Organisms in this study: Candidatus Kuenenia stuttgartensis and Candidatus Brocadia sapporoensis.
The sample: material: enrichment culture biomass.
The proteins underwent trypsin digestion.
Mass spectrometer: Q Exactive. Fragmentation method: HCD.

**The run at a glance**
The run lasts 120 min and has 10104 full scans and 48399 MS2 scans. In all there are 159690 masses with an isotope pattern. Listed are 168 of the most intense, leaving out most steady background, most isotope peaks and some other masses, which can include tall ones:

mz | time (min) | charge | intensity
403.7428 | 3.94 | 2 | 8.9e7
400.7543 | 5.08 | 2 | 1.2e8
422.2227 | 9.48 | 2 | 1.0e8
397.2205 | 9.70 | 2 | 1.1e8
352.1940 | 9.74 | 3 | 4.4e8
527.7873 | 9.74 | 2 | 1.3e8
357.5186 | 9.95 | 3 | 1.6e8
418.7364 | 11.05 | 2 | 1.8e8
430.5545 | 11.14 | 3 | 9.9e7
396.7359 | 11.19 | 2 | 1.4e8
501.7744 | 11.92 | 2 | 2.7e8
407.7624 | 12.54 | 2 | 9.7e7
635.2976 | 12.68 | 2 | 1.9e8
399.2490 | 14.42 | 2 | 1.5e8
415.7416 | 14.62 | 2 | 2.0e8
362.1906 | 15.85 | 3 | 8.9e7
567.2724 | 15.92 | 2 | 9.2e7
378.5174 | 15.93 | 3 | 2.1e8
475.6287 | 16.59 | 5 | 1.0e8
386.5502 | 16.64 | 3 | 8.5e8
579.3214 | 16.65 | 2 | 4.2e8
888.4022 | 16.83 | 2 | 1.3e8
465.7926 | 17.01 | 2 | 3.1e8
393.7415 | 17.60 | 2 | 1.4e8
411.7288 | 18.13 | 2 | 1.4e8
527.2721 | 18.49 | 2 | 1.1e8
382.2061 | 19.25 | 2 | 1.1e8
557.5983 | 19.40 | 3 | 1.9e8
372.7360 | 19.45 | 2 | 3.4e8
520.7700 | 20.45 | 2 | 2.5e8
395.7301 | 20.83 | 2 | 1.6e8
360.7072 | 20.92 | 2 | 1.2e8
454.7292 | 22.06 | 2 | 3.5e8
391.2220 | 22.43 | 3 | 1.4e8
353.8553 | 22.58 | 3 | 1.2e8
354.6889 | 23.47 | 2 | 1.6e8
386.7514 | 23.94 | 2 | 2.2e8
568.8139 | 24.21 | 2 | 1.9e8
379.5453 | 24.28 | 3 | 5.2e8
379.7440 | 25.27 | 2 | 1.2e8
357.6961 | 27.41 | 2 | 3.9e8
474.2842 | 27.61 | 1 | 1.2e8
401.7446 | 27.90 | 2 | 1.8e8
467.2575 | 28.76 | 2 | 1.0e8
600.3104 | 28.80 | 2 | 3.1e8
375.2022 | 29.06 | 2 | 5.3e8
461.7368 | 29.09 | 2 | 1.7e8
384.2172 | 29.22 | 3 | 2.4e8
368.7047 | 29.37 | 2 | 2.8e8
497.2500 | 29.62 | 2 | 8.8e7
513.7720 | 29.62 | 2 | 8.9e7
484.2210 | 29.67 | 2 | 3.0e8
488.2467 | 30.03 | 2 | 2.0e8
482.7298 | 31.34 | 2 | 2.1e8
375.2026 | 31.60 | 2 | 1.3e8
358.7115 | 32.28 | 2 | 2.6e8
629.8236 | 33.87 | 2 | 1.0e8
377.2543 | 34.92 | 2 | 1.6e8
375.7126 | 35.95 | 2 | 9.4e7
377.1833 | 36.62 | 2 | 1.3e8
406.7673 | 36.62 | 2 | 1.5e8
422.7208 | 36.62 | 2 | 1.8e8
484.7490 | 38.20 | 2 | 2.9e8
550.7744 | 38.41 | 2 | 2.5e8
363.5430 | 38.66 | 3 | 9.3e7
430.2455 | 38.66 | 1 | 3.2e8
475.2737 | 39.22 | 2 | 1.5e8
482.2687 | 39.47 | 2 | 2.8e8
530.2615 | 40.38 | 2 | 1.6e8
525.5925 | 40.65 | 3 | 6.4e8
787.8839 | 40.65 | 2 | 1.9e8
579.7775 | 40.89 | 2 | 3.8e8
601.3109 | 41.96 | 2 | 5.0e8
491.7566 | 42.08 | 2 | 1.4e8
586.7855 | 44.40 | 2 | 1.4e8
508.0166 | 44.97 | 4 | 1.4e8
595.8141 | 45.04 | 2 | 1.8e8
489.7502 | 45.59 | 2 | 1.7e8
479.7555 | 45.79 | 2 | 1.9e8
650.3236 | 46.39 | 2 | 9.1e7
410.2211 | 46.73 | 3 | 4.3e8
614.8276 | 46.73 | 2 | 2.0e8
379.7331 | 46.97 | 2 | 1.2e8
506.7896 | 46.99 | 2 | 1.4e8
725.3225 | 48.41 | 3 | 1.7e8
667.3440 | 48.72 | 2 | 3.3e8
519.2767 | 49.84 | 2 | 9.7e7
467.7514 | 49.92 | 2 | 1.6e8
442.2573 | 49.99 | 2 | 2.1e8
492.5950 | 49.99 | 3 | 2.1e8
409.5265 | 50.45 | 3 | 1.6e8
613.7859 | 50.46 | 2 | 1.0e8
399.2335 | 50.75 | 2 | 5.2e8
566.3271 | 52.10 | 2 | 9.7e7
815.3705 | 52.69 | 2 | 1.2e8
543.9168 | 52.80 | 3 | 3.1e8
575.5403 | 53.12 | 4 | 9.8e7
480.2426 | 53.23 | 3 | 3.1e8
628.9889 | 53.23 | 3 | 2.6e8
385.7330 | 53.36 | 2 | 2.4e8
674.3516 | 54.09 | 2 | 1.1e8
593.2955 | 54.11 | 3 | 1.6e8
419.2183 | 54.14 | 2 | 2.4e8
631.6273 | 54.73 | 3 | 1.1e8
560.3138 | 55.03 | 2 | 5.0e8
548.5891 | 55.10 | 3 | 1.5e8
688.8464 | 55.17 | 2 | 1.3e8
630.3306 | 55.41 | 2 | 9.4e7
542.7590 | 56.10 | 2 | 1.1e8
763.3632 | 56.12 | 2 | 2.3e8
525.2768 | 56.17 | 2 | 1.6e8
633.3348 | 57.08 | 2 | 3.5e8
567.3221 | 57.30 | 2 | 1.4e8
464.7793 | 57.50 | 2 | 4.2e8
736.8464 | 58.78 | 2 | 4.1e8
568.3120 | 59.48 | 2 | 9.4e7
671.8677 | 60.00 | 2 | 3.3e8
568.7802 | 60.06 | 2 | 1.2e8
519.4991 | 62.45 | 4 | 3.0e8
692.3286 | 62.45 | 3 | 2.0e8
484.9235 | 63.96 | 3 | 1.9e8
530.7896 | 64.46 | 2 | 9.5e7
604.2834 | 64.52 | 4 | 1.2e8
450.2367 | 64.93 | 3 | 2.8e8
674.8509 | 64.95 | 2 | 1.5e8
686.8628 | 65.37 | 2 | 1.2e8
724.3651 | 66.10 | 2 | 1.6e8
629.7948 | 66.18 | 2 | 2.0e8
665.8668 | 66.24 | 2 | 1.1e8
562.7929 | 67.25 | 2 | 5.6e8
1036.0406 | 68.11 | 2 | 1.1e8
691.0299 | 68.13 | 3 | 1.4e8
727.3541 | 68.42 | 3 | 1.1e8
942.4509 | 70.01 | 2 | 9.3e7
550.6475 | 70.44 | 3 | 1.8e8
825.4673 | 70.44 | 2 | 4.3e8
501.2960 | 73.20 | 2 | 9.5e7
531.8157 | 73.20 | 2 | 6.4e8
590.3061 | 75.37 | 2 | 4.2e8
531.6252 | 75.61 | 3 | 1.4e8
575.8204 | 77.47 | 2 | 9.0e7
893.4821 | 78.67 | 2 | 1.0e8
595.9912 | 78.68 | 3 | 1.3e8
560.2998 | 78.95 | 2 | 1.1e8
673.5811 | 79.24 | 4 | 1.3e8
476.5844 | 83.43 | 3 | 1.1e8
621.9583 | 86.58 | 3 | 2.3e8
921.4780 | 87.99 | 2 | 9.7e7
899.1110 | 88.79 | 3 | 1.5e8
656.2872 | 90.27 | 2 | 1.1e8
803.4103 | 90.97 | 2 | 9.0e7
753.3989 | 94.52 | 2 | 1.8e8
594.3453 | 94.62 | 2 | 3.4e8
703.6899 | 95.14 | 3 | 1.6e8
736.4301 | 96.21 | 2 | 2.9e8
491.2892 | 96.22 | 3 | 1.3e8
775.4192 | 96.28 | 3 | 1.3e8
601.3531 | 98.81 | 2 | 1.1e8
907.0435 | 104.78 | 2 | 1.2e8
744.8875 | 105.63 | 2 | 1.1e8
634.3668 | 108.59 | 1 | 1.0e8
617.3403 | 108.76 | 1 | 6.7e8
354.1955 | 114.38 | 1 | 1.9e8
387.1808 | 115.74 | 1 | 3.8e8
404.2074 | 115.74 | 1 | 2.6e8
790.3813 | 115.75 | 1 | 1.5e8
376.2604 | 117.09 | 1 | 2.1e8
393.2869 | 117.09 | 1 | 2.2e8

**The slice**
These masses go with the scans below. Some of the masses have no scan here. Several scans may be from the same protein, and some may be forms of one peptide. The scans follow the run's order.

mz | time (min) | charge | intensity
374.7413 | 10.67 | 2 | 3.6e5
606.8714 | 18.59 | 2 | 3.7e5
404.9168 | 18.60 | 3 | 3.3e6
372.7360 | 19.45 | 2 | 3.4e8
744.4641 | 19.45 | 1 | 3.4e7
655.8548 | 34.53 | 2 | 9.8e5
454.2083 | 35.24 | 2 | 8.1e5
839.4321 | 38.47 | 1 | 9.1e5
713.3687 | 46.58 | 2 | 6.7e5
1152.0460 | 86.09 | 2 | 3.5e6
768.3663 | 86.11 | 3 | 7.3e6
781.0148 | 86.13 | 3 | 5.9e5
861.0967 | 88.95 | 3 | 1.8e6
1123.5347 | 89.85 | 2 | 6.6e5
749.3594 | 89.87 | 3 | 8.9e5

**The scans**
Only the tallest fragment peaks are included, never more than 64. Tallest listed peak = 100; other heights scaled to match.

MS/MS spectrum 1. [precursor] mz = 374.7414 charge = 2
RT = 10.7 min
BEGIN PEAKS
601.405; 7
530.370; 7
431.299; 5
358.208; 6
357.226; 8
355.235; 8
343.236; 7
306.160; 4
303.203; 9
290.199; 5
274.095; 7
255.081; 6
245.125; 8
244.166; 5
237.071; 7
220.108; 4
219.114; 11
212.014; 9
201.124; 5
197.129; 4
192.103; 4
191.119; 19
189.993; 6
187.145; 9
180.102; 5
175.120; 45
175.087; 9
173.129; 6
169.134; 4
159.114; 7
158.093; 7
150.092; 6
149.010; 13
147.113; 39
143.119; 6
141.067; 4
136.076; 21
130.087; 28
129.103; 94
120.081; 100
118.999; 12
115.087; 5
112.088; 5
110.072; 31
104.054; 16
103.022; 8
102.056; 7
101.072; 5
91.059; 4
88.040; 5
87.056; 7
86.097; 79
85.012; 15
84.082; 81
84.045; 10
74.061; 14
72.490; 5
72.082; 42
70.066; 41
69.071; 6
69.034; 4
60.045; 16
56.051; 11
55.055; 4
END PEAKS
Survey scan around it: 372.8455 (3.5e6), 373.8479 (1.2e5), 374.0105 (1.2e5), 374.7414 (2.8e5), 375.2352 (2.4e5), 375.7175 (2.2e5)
Possible peptides:
1. FAVKGVK (prob. 98%)
Assignments: 72.082 is imm V | 84.082 is imm K-NH3 | 120.081 is imm F | 129.103 is y1-H2O | 130.087 is y1-NH3 | 147.113 is y1 | 191.119 is a2 | 219.114 is b2 | 303.203 is y3 | 431.299 is y4 | 530.370 is y5 | 601.405 is y6

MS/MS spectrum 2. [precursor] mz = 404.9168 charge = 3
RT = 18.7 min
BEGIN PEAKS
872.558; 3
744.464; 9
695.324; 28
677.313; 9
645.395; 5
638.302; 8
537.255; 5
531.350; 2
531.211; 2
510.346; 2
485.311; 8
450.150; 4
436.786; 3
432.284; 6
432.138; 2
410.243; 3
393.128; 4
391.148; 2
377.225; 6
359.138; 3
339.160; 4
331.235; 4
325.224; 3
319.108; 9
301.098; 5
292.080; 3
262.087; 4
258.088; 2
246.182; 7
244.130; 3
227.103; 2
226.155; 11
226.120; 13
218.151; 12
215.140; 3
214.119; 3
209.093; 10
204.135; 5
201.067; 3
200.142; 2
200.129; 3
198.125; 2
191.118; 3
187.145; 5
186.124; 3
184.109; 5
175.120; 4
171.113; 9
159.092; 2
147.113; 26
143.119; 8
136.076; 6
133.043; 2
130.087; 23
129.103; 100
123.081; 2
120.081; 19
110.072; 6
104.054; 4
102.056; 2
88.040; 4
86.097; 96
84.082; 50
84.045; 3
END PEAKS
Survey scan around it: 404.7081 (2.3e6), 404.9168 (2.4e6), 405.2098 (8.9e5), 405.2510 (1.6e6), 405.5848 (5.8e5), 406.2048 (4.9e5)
Possible peptides:
1. DKPKVNVTLAK (prob. 99%)
Assignments: 84.082 is imm K-NH3 | 86.097 is imm L/I | 88.040 is a1 | 129.103 is y1-H2O | 130.087 is y1-NH3 | 147.113 is y1 | 200.142 is y2-H2O | 218.151 is y2 | 226.120 is b2-H2O | 227.103 is b2-NH3 | 244.130 is b2 | 325.224 is internal-PKV | 331.235 is y3 | 432.284 is y4 | 436.786 is y8²⁺ | 485.311 is y9²⁺ | 531.350 is y5 | 645.395 is y6 | 744.464 is y7 | 872.558 is y8

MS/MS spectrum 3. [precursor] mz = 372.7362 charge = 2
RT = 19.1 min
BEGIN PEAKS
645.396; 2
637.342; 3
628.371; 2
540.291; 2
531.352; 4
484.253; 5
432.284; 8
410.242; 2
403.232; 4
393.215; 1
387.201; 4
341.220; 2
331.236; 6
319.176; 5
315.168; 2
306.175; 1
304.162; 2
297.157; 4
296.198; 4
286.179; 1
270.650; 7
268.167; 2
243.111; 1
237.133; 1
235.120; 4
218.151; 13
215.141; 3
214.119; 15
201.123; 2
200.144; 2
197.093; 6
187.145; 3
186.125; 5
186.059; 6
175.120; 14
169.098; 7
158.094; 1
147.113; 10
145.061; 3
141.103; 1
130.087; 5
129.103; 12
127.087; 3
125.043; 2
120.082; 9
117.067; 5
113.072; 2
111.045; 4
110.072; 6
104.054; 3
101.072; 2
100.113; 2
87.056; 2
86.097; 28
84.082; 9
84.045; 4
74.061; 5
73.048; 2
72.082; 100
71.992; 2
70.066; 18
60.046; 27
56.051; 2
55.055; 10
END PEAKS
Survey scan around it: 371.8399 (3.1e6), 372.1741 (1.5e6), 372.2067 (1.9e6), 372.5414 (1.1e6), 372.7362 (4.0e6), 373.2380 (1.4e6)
Compared with scan 2, the neutral mass is about 468.27 Da lighter. The peaks in common include scan 2's y1, y2, y3, y4, y5 and y6.
Possible peptides:
1. VNVTLAK (prob. 99%)
Assignments: 72.082 is imm V | 74.061 is imm T | 84.082 is imm K-NH3 | 86.097 is imm L/I | 87.056 is imm N | 129.103 is y1-H2O | 130.087 is y1-NH3 | 147.113 is y1 | 186.125 is a2 | 187.145 is internal-TL-CO | 197.093 is b2-NH3 | 201.123 is y2-NH3 | 214.119 is b2 | 215.141 is internal-TL | 218.151 is y2 | 268.167 is internal-TLA-H2O | 286.179 is internal-TLA | 297.157 is internal-NVT-H2O | 315.168 is internal-NVT | 331.236 is y3 | 432.284 is y4 | 531.352 is y5 | 628.371 is y6-NH3 | 645.396 is y6

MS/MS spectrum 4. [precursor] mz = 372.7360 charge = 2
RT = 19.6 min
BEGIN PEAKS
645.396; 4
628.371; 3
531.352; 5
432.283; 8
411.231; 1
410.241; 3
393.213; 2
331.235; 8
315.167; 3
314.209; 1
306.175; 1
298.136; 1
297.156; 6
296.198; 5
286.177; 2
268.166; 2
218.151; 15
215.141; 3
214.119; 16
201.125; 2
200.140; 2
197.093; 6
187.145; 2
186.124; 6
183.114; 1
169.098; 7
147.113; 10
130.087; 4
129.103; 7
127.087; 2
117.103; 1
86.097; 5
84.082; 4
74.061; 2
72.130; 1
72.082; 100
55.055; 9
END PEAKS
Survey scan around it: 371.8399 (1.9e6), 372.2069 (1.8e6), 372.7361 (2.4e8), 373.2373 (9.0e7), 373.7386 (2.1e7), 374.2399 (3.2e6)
Same precursor as scan 3 and at about the same time. Recurring here: that scan's b2, y1, y2, y3, y4, y5 and y6.
Possible peptides:
1. VNVTLAK (prob. 99%)
Assignments: 72.082 is imm V | 74.061 is imm T | 84.082 is imm K-NH3 | 86.097 is imm L/I | 129.103 is y1-H2O | 130.087 is y1-NH3 | 147.113 is y1 | 186.124 is a2 | 187.145 is internal-TL-CO | 197.093 is b2-NH3 | 200.140 is y2-H2O | 201.125 is y2-NH3 | 214.119 is b2 | 215.141 is internal-TL | 218.151 is y2 | 268.166 is internal-TLA-H2O | 286.177 is internal-TLA | 297.156 is internal-NVT-H2O | 314.209 is y3-NH3 | 315.167 is internal-NVT | 331.235 is y3 | 432.283 is y4 | 531.352 is y5 | 628.371 is y6-NH3 | 645.396 is y6

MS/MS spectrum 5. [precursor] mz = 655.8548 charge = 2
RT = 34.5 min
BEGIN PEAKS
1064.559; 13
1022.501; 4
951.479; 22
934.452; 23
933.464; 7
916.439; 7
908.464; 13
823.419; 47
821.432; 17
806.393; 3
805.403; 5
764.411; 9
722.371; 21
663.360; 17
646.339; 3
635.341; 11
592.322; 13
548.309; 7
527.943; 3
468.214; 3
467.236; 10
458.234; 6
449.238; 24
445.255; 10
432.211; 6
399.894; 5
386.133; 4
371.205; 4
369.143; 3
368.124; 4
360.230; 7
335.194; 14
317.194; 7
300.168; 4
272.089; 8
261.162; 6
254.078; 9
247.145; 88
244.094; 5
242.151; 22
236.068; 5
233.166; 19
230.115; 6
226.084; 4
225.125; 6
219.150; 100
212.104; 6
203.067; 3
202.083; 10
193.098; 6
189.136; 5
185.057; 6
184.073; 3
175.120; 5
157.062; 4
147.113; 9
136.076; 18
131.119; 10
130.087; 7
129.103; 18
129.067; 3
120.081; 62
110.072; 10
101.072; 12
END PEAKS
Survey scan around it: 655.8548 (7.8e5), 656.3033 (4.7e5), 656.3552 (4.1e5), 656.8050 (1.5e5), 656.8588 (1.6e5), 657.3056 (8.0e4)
Possible peptides:
1. VFIQTSSVNSTK (prob. 99%)
Assignments: 101.072 is imm Q | 120.081 is imm F | 129.103 is y1-H2O | 130.087 is y1-NH3 | 147.113 is y1 | 184.073 is internal-NS-H2O | 202.083 is internal-NS | 212.104 is internal-QT-H2O | 219.150 is a2 | 230.115 is internal-QT | 233.166 is internal-FI-CO | 242.151 is internal-IQ | 247.145 is b2 | 261.162 is internal-FI | 335.194 is y3 | 360.230 is b3 | 432.211 is y4-NH3 | 449.238 is y4 | 467.236 is y9-H2O²⁺ | 548.309 is y5 | 635.341 is y6 | 722.371 is y7 | 805.403 is y8-H2O | 806.393 is y8-NH3 | 823.419 is y8 | 933.464 is y9-H2O | 934.452 is y9-NH3 | 951.479 is y9 | 1064.559 is y10

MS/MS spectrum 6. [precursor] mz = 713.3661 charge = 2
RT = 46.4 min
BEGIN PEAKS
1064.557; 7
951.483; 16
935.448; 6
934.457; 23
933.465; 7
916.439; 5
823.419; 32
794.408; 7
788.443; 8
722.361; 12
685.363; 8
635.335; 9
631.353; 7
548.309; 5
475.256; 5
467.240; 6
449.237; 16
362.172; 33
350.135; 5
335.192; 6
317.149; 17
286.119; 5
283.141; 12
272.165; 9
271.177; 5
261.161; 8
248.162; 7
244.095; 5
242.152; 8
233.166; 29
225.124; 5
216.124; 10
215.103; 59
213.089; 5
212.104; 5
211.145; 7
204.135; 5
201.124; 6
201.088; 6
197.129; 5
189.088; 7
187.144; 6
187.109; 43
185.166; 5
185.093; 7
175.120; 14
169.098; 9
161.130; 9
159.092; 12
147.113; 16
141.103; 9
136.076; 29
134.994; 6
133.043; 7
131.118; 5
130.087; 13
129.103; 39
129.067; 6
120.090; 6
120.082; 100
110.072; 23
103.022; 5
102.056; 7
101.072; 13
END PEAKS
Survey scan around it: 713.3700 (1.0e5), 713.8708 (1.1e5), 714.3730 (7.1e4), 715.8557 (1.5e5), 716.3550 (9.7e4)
Against scan 5, the neutral mass is about 115.02 Da heavier. Shared peaks include scan 5's y3, y4, y5, y6, y7, y8, y9 and y10. Moved by the same mass: that scan's b2 to 362.172 (b3 here), b3 to 475.256 (b4 here).
Possible peptides:
1. DVFIQTSSVNSTK (prob. 99%)
Assignments: 101.072 is imm Q | 120.082 is imm F | 129.103 is y1-H2O | 130.087 is y1-NH3 | 147.113 is y1 | 187.109 is a2 | 189.088 is internal-TS | 215.103 is b2 | 233.166 is internal-FI-CO | 242.152 is internal-IQ | 248.162 is y2 | 261.161 is internal-FI | 317.149 is internal-QTS | 335.192 is y3 | 362.172 is b3 | 449.237 is y4 | 467.240 is y9-H2O²⁺ | 475.256 is b4 | 548.309 is y5 | 635.335 is y6 | 722.361 is y7 | 823.419 is y8 | 933.465 is y9-H2O | 934.457 is y9-NH3 | 951.483 is y9 | 1064.557 is y10

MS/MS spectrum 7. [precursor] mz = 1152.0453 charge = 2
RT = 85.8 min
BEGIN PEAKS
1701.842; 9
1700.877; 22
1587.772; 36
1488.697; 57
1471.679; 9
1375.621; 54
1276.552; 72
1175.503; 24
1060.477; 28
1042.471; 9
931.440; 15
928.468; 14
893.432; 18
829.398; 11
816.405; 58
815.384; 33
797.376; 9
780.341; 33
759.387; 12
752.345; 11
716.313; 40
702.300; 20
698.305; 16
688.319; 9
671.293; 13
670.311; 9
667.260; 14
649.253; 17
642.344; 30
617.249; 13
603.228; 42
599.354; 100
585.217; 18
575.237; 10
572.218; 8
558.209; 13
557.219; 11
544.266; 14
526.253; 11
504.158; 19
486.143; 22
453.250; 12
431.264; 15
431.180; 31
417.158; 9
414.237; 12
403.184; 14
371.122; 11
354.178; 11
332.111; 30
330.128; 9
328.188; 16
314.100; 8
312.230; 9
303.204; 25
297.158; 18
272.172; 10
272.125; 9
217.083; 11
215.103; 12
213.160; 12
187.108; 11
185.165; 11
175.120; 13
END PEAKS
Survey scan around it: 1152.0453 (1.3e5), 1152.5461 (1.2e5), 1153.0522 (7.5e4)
Possible peptides:
1. GDSEDVIVLVTDEDGC[+57.0215]PAQGVK (prob. 99%)
Assignments: 185.165 is internal-VI-CO | 187.108 is internal-DV-CO | 213.160 is internal-VI | 215.103 is internal-DV | 217.083 is internal-SE | 297.158 is internal-PAQ | 303.204 is y3 | 312.230 is internal-VIV | 314.100 is internal-DSE-H2O | 328.188 is internal-DVI | 332.111 is internal-DSE | 354.178 is internal-PAQG | 371.122 is b4-H2O | 414.237 is y4-NH3 | 431.180 is internal-SEDV | 431.264 is y4 | 453.250 is internal-PAQGV | 486.143 is b5-H2O | 504.158 is b5 | 575.237 is a6 | 585.217 is b6-H2O | 599.354 is y6 | 603.228 is b6 | 688.319 is y13²⁺ | 698.305 is b7-H2O | 716.313 is b7 | 759.387 is y7 | 797.376 is b8-H2O | 815.384 is b8 | 816.405 is y8 | 928.468 is b9 | 931.440 is y9 | 1042.471 is y10-H2O | 1060.477 is y10 | 1175.503 is y11 | 1276.552 is y12 | 1375.621 is y13 | 1471.679 is y14-NH3 | 1488.697 is y14 | 1587.772 is y15 | 1700.877 is y16

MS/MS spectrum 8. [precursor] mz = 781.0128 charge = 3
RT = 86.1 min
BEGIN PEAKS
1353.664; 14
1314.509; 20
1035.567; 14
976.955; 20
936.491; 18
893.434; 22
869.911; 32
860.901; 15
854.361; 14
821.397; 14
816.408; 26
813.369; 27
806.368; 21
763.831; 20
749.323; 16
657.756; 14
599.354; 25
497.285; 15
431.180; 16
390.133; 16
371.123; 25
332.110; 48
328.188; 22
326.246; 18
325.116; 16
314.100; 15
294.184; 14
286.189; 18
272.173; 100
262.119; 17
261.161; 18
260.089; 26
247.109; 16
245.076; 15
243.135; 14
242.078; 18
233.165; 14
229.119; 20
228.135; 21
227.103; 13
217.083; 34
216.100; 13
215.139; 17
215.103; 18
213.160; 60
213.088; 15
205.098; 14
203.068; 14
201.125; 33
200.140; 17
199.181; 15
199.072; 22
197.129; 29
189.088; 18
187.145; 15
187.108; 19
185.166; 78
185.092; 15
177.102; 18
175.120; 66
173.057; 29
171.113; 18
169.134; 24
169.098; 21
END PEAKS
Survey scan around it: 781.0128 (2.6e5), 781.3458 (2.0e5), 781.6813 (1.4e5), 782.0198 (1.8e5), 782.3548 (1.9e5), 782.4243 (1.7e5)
Possible peptides:
1. GDSEDVIVLVTDEDGC[+57.0215]PAQGVK plus a calcium ion in place of two protons (+37.947 Da), site not determined (prob. 40%)
2. other (prob. 60%)
Assignments: 173.057 is b2 | 242.078 is b3-H2O | 260.089 is b3 | 314.100 is internal-DSE-H2O | 326.246 is internal-IVL | 328.188 is internal-DVI | 332.110 is internal-DSE | 371.123 is b4-H2O | 431.180 is internal-SEDV | 599.354 is y6 | 657.756 is y12²⁺ | 763.831 is y14²⁺ | 813.369 is y15²⁺ | 816.408 is y8 | 860.901 is y16-H2O²⁺ | 869.911 is y16²⁺ | 976.955 is y18²⁺ | 1314.509 is y12

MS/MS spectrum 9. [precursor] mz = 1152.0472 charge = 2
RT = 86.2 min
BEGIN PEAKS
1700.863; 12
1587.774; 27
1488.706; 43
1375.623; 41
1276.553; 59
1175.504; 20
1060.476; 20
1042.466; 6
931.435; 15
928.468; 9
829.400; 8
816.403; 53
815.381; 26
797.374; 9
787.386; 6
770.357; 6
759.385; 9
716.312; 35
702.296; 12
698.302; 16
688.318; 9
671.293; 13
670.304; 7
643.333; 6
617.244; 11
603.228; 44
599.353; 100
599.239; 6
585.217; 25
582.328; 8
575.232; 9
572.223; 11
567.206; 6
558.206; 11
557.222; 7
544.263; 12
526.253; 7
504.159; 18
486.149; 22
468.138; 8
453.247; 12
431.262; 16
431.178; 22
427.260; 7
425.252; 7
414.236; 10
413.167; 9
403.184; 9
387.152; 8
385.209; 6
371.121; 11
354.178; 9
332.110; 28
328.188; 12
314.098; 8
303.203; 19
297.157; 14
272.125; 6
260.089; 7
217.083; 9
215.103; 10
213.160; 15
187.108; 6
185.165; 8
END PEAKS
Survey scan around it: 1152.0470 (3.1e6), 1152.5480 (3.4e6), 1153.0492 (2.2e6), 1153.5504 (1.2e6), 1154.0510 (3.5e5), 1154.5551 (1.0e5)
Same precursor as scan 7 and at about the same time. The peaks in common include that scan's y10, y11, y12, y13, y13²⁺, y14, y15 and y16.
Possible peptides:
1. GDSEDVIVLVTDEDGC[+57.0215]PAQGVK (prob. 99%)
Assignments: 185.165 is internal-VI-CO | 187.108 is internal-DV-CO | 213.160 is internal-VI | 215.103 is internal-DV | 217.083 is internal-SE | 260.089 is b3 | 297.157 is internal-PAQ | 303.203 is y3 | 314.098 is internal-DSE-H2O | 328.188 is internal-DVI | 332.110 is internal-DSE | 354.178 is internal-PAQG | 371.121 is b4-H2O | 414.236 is y4-NH3 | 427.260 is internal-DVIV | 431.178 is internal-SEDV | 431.262 is y4 | 453.247 is internal-PAQGV | 486.149 is b5-H2O | 504.159 is b5 | 575.232 is a6 | 582.328 is y6-NH3 | 585.217 is b6-H2O | 599.353 is y6 | 603.228 is b6 | 688.318 is y13²⁺ | 698.302 is b7-H2O | 716.312 is b7 | 759.385 is y7 | 787.386 is a8 | 797.374 is b8-H2O | 815.381 is b8 | 816.403 is y8 | 928.468 is b9 | 931.435 is y9 | 1042.466 is y10-H2O | 1060.476 is y10 | 1175.504 is y11 | 1276.553 is y12 | 1375.623 is y13 | 1488.706 is y14 | 1587.774 is y15 | 1700.863 is y16

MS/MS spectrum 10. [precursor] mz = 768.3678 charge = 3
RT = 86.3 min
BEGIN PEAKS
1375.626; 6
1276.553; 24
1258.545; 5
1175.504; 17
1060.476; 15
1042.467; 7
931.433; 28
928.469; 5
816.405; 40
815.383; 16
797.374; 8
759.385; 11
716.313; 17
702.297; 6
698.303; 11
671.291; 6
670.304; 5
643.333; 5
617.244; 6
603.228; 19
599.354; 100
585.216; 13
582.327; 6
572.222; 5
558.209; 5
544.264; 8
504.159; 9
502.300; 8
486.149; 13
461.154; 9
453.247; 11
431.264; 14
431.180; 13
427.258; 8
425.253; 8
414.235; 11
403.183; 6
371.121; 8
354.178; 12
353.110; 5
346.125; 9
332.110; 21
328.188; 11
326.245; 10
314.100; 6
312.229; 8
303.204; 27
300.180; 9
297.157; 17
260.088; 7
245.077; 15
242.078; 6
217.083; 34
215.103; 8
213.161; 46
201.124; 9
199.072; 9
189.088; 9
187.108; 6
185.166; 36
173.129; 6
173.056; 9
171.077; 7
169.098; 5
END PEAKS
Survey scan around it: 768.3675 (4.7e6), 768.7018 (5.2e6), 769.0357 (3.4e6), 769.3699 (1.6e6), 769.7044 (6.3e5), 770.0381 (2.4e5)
The same neutral mass as scan 9, in a different charge state and at about the same time. The peaks in common include that scan's y6, y7, y8, y9, y10, y11, y12 and y13.
Possible peptides:
1. GDSEDVIVLVTDEDGC[+57.0215]PAQGVK (prob. 99%)
Assignments: 169.098 is internal-PA | 173.056 is b2 | 173.129 is internal-VT-CO | 185.166 is internal-VI-CO | 187.108 is internal-DV-CO | 189.088 is internal-SE-CO | 199.072 is internal-SE-H2O | 201.124 is internal-VT | 213.161 is internal-VI | 215.103 is internal-DV | 217.083 is internal-SE | 242.078 is b3-H2O | 245.077 is internal-ED | 260.088 is b3 | 297.157 is internal-PAQ | 300.180 is y6²⁺ | 303.204 is y3 | 312.229 is internal-VIV | 314.100 is internal-DSE-H2O | 326.245 is internal-IVL | 328.188 is internal-DVI | 332.110 is internal-DSE | 346.125 is internal-TDE | 354.178 is internal-PAQG | 371.121 is b4-H2O | 414.235 is y4-NH3 | 427.258 is internal-DVIV | 431.180 is internal-SEDV | 431.264 is y4 | 453.247 is internal-PAQGV | 461.154 is internal-TDED | 486.149 is b5-H2O | 502.300 is y5 | 504.159 is b5 | 582.327 is y6-NH3 | 585.216 is b6-H2O | 599.354 is y6 | 603.228 is b6 | 698.303 is b7-H2O | 716.313 is b7 | 759.385 is y7 | 797.374 is b8-H2O | 815.383 is b8 | 816.405 is y8 | 928.469 is b9 | 931.433 is y9 | 1042.467 is y10-H2O | 1060.476 is y10 | 1175.504 is y11 | 1258.545 is y12-H2O | 1276.553 is y12 | 1375.626 is y13

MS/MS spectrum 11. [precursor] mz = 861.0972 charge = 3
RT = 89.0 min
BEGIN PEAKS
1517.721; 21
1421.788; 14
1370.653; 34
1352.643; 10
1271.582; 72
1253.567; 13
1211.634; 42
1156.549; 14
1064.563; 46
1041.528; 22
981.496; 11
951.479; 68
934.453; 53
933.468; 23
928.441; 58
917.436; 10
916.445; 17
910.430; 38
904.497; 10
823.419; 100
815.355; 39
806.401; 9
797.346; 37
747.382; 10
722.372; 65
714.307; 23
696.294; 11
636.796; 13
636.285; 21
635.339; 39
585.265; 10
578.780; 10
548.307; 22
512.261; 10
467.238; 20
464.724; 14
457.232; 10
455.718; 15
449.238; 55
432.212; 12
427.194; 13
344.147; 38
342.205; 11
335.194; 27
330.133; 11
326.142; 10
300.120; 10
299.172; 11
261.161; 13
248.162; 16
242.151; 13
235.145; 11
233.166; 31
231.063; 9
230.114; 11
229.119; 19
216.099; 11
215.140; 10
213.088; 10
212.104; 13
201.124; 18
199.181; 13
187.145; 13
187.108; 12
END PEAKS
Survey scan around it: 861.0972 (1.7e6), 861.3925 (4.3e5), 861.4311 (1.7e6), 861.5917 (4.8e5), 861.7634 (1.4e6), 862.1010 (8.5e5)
Against scan 6, this peptide measures about 1155.55 Da heavier. Shared peaks include scan 6's y3, y4, y5, y6, y7, y8, y9 and y10. Shifted by that mass: scan 6's b2 to 1370.653 (b13 here), b3 to 1517.721 (b14 here).
Possible peptides:
1. TSHTGTETLLDDVFIQTSSVNSTK (prob. 99%)
Assignments: 187.108 is internal-SV | 187.145 is internal-TL-CO | 201.124 is internal-LD-CO | 212.104 is internal-QT-H2O | 215.140 is internal-TL | 229.119 is internal-LD | 230.114 is internal-QT | 231.063 is internal-DD | 233.166 is internal-FI-CO | 242.151 is internal-IQ | 248.162 is y2 | 261.161 is internal-FI | 330.133 is internal-DDV | 335.194 is y3 | 342.205 is internal-LLD | 344.147 is internal-LDD | 427.194 is b4 | 432.212 is y4-NH3 | 449.238 is y4 | 455.718 is b9-H2O²⁺ | 457.232 is internal-LLDD | 464.724 is b9²⁺ | 467.238 is y9-H2O²⁺ | 512.261 is b10-H2O²⁺ | 548.307 is y5 | 578.780 is b11²⁺ | 585.265 is b6 | 635.339 is y6 | 696.294 is b7-H2O | 714.307 is b7 | 722.372 is y7 | 797.346 is b8-H2O | 815.355 is b8 | 823.419 is y8 | 910.430 is b9-H2O | 928.441 is b9 | 933.468 is y9-H2O | 934.453 is y9-NH3 | 951.479 is y9 | 1041.528 is b10 | 1064.563 is y10 | 1156.549 is b11 | 1211.634 is y11 | 1253.567 is b12-H2O | 1271.582 is b12 | 1352.643 is b13-H2O | 1370.653 is b13 | 1517.721 is b14

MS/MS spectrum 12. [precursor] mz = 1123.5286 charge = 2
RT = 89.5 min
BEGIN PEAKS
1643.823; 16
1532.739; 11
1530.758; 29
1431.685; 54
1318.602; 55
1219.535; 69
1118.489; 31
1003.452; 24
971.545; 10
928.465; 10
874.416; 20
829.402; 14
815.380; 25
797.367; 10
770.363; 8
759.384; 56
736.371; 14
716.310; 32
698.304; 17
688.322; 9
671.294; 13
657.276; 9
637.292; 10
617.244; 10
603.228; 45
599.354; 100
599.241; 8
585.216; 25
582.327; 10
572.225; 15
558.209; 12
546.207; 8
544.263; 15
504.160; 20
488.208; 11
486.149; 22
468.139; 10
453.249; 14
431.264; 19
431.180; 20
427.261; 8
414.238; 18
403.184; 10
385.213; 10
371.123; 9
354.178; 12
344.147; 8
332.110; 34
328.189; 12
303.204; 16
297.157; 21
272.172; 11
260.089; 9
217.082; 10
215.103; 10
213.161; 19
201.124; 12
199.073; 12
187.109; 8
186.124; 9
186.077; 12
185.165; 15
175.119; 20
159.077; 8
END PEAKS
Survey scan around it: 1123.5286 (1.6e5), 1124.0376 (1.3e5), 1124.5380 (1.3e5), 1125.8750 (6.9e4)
Relative to scan 7, the neutral mass is about 57.03 Da lighter. The peaks in common include that scan's b5, b6, b7, b8, b9, y3, y4 and y6. Shifted by that mass: scan 7's y8 to 759.384, y9 to 874.416, y10 to 1003.452, y11 to 1118.489, y12 to 1219.535.
Possible peptides:
1. GDSEDVIVLVTDEDGCPAQGVK (prob. 99%)
Assignments: 185.165 is internal-VI-CO | 187.109 is internal-DV-CO | 199.073 is internal-SE-H2O | 201.124 is internal-VT | 213.161 is internal-VI | 215.103 is internal-DV | 217.082 is internal-SE | 260.089 is b3 | 297.157 is internal-PAQ | 303.204 is y3 | 328.189 is internal-DVI | 332.110 is internal-DSE | 344.147 is internal-EDV | 354.178 is internal-PAQG | 371.123 is b4-H2O | 414.238 is y4-NH3 | 427.261 is internal-DVIV | 431.180 is internal-SEDV | 431.264 is y4 | 453.249 is internal-PAQGV | 486.149 is b5-H2O | 504.160 is b5 | 582.327 is y6-NH3 | 585.216 is b6-H2O | 599.354 is y6 | 603.228 is b6 | 688.322 is a7 | 698.304 is b7-H2O | 716.310 is b7 | 759.384 is y8 | 797.367 is b8-H2O | 815.380 is b8 | 874.416 is y9 | 928.465 is b9 | 1003.452 is y10 | 1118.489 is y11 | 1219.535 is y12 | 1318.602 is y13 | 1431.685 is y14 | 1530.758 is y15 | 1643.823 is y16

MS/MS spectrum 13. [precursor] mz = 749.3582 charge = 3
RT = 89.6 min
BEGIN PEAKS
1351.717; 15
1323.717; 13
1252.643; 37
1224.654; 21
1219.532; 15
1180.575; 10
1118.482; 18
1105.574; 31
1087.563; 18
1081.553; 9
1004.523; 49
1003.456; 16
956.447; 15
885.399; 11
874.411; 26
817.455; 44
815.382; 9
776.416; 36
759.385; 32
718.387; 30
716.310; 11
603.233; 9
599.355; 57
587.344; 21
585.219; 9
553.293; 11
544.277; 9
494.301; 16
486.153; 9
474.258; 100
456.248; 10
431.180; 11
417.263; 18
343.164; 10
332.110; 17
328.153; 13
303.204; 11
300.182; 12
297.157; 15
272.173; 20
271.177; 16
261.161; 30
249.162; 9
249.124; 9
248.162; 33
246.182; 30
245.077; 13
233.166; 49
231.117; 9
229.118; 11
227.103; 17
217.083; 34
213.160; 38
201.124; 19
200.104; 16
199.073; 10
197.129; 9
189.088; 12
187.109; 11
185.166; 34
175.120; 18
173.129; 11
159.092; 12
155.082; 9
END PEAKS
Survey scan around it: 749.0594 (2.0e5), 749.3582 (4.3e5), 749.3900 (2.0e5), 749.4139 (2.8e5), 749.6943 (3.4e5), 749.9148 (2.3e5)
The same neutral mass as scan 12, at another charge and at about the same time. Shared peaks include that scan's b8, y3, y6, y8, y9, y10, y11 and y12.
Possible peptides:
1. GDSEDVIVLVTDEDGCPAQGVK (prob. 99%)
Assignments: 246.182 is y2 | 297.157 is internal-PAQ | 300.182 is y6²⁺ | 303.204 is y3 | 332.110 is internal-DSE | 431.180 is internal-SEDV | 486.153 is b5-H2O | 585.219 is b6-H2O | 599.355 is y6 | 603.233 is b6 | 716.310 is b7 | 759.385 is y8 | 815.382 is b8 | 874.411 is y9 | 1003.456 is y10 | 1118.482 is y11 | 1219.532 is y12

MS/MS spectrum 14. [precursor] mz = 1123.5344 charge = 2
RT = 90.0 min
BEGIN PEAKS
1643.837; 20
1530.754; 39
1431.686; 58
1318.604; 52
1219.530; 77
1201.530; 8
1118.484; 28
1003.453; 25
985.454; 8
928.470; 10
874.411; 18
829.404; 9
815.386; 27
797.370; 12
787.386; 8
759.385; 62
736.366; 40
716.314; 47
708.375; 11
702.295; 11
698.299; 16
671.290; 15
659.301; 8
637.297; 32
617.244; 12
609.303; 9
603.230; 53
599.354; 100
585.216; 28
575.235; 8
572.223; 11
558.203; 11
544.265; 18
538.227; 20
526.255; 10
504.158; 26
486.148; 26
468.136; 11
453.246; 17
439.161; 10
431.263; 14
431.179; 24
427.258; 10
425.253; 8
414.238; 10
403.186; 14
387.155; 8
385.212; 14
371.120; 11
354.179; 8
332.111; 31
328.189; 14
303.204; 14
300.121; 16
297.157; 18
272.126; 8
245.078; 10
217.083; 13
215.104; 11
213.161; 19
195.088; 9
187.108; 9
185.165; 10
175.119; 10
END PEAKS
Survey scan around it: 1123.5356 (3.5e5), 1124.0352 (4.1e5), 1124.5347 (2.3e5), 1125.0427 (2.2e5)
Same neutral mass as scan 13, at another charge and at about the same time. The peaks in common include scan 13's b8, y3, y6, y8, y9, y10, y11 and y12.
Possible peptides:
1. GDSEDVIVLVTDEDGCPAQGVK (prob. 99%)
Assignments: 185.165 is internal-VI-CO | 187.108 is internal-DV-CO | 213.161 is internal-VI | 215.104 is internal-DV | 217.083 is internal-SE | 245.078 is internal-ED | 297.157 is internal-PAQ | 303.204 is y3 | 328.189 is internal-DVI | 332.111 is internal-DSE | 354.179 is internal-PAQG | 371.120 is b4-H2O | 414.238 is y4-NH3 | 427.258 is internal-DVIV | 431.179 is internal-SEDV | 431.263 is y4 | 453.246 is internal-PAQGV | 486.148 is b5-H2O | 504.158 is b5 | 575.235 is a6 | 585.216 is b6-H2O | 599.354 is y6 | 603.230 is b6 | 698.299 is b7-H2O | 716.314 is b7 | 759.385 is y8 | 787.386 is a8 | 797.370 is b8-H2O | 815.386 is b8 | 874.411 is y9 | 928.470 is b9 | 985.454 is y10-H2O | 1003.453 is y10 | 1118.484 is y11 | 1201.530 is y12-H2O | 1219.530 is y12 | 1318.604 is y13 | 1431.686 is y14 | 1530.754 is y15 | 1643.837 is y16

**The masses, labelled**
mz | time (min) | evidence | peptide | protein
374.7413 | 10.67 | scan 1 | FAVKGVK | S-layer protein (A0A2C9CDZ7)
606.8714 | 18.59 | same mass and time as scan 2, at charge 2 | DKPKVNVTLAK | S-layer protein (A0A2C9CDZ7)
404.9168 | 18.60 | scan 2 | DKPKVNVTLAK | S-layer protein (A0A2C9CDZ7)
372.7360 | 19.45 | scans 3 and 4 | VNVTLAK | S-layer protein (A0A2C9CDZ7)
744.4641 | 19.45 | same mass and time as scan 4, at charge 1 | VNVTLAK | S-layer protein (A0A2C9CDZ7)
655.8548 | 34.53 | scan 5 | VFIQTSSVNSTK | S-layer protein (A0A2C9CDZ7)
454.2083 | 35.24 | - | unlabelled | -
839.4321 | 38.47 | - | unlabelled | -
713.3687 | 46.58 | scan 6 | DVFIQTSSVNSTK | S-layer protein (A0A2C9CDZ7)
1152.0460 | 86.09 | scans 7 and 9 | GDSEDVIVLVTDEDGC[+57.0215]PAQGVK | S-layer protein (A0A2C9CDZ7)
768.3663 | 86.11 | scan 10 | GDSEDVIVLVTDEDGC[+57.0215]PAQGVK | S-layer protein (A0A2C9CDZ7)
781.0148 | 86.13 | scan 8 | GDSEDVIVLVTDEDGC[+57.0215]PAQGVK with a calcium ion in place of two protons (+37.947 Da); the site is not settled (only a guess) | S-layer protein (A0A2C9CDZ7), if the peptide is right
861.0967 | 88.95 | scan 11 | TSHTGTETLLDDVFIQTSSVNSTK | S-layer protein (A0A2C9CDZ7)
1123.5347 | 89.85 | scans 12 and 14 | GDSEDVIVLVTDEDGCPAQGVK | S-layer protein (A0A2C9CDZ7)
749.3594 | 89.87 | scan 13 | GDSEDVIVLVTDEDGCPAQGVK | S-layer protein (A0A2C9CDZ7)

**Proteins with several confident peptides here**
- Scans 1, 2, 3, 4, 5, 6, 7, 9, 10, 11, 12, 13 and 14: 7 peptides of S-layer protein (KSMBR1_1301, A0A2C9CDZ7, Kuenenia stuttgartiensis). These scans cover residues 1187-1210, 1508-1529 and 1574-1591 of its 1591 residues. Scan 8 may belong here too.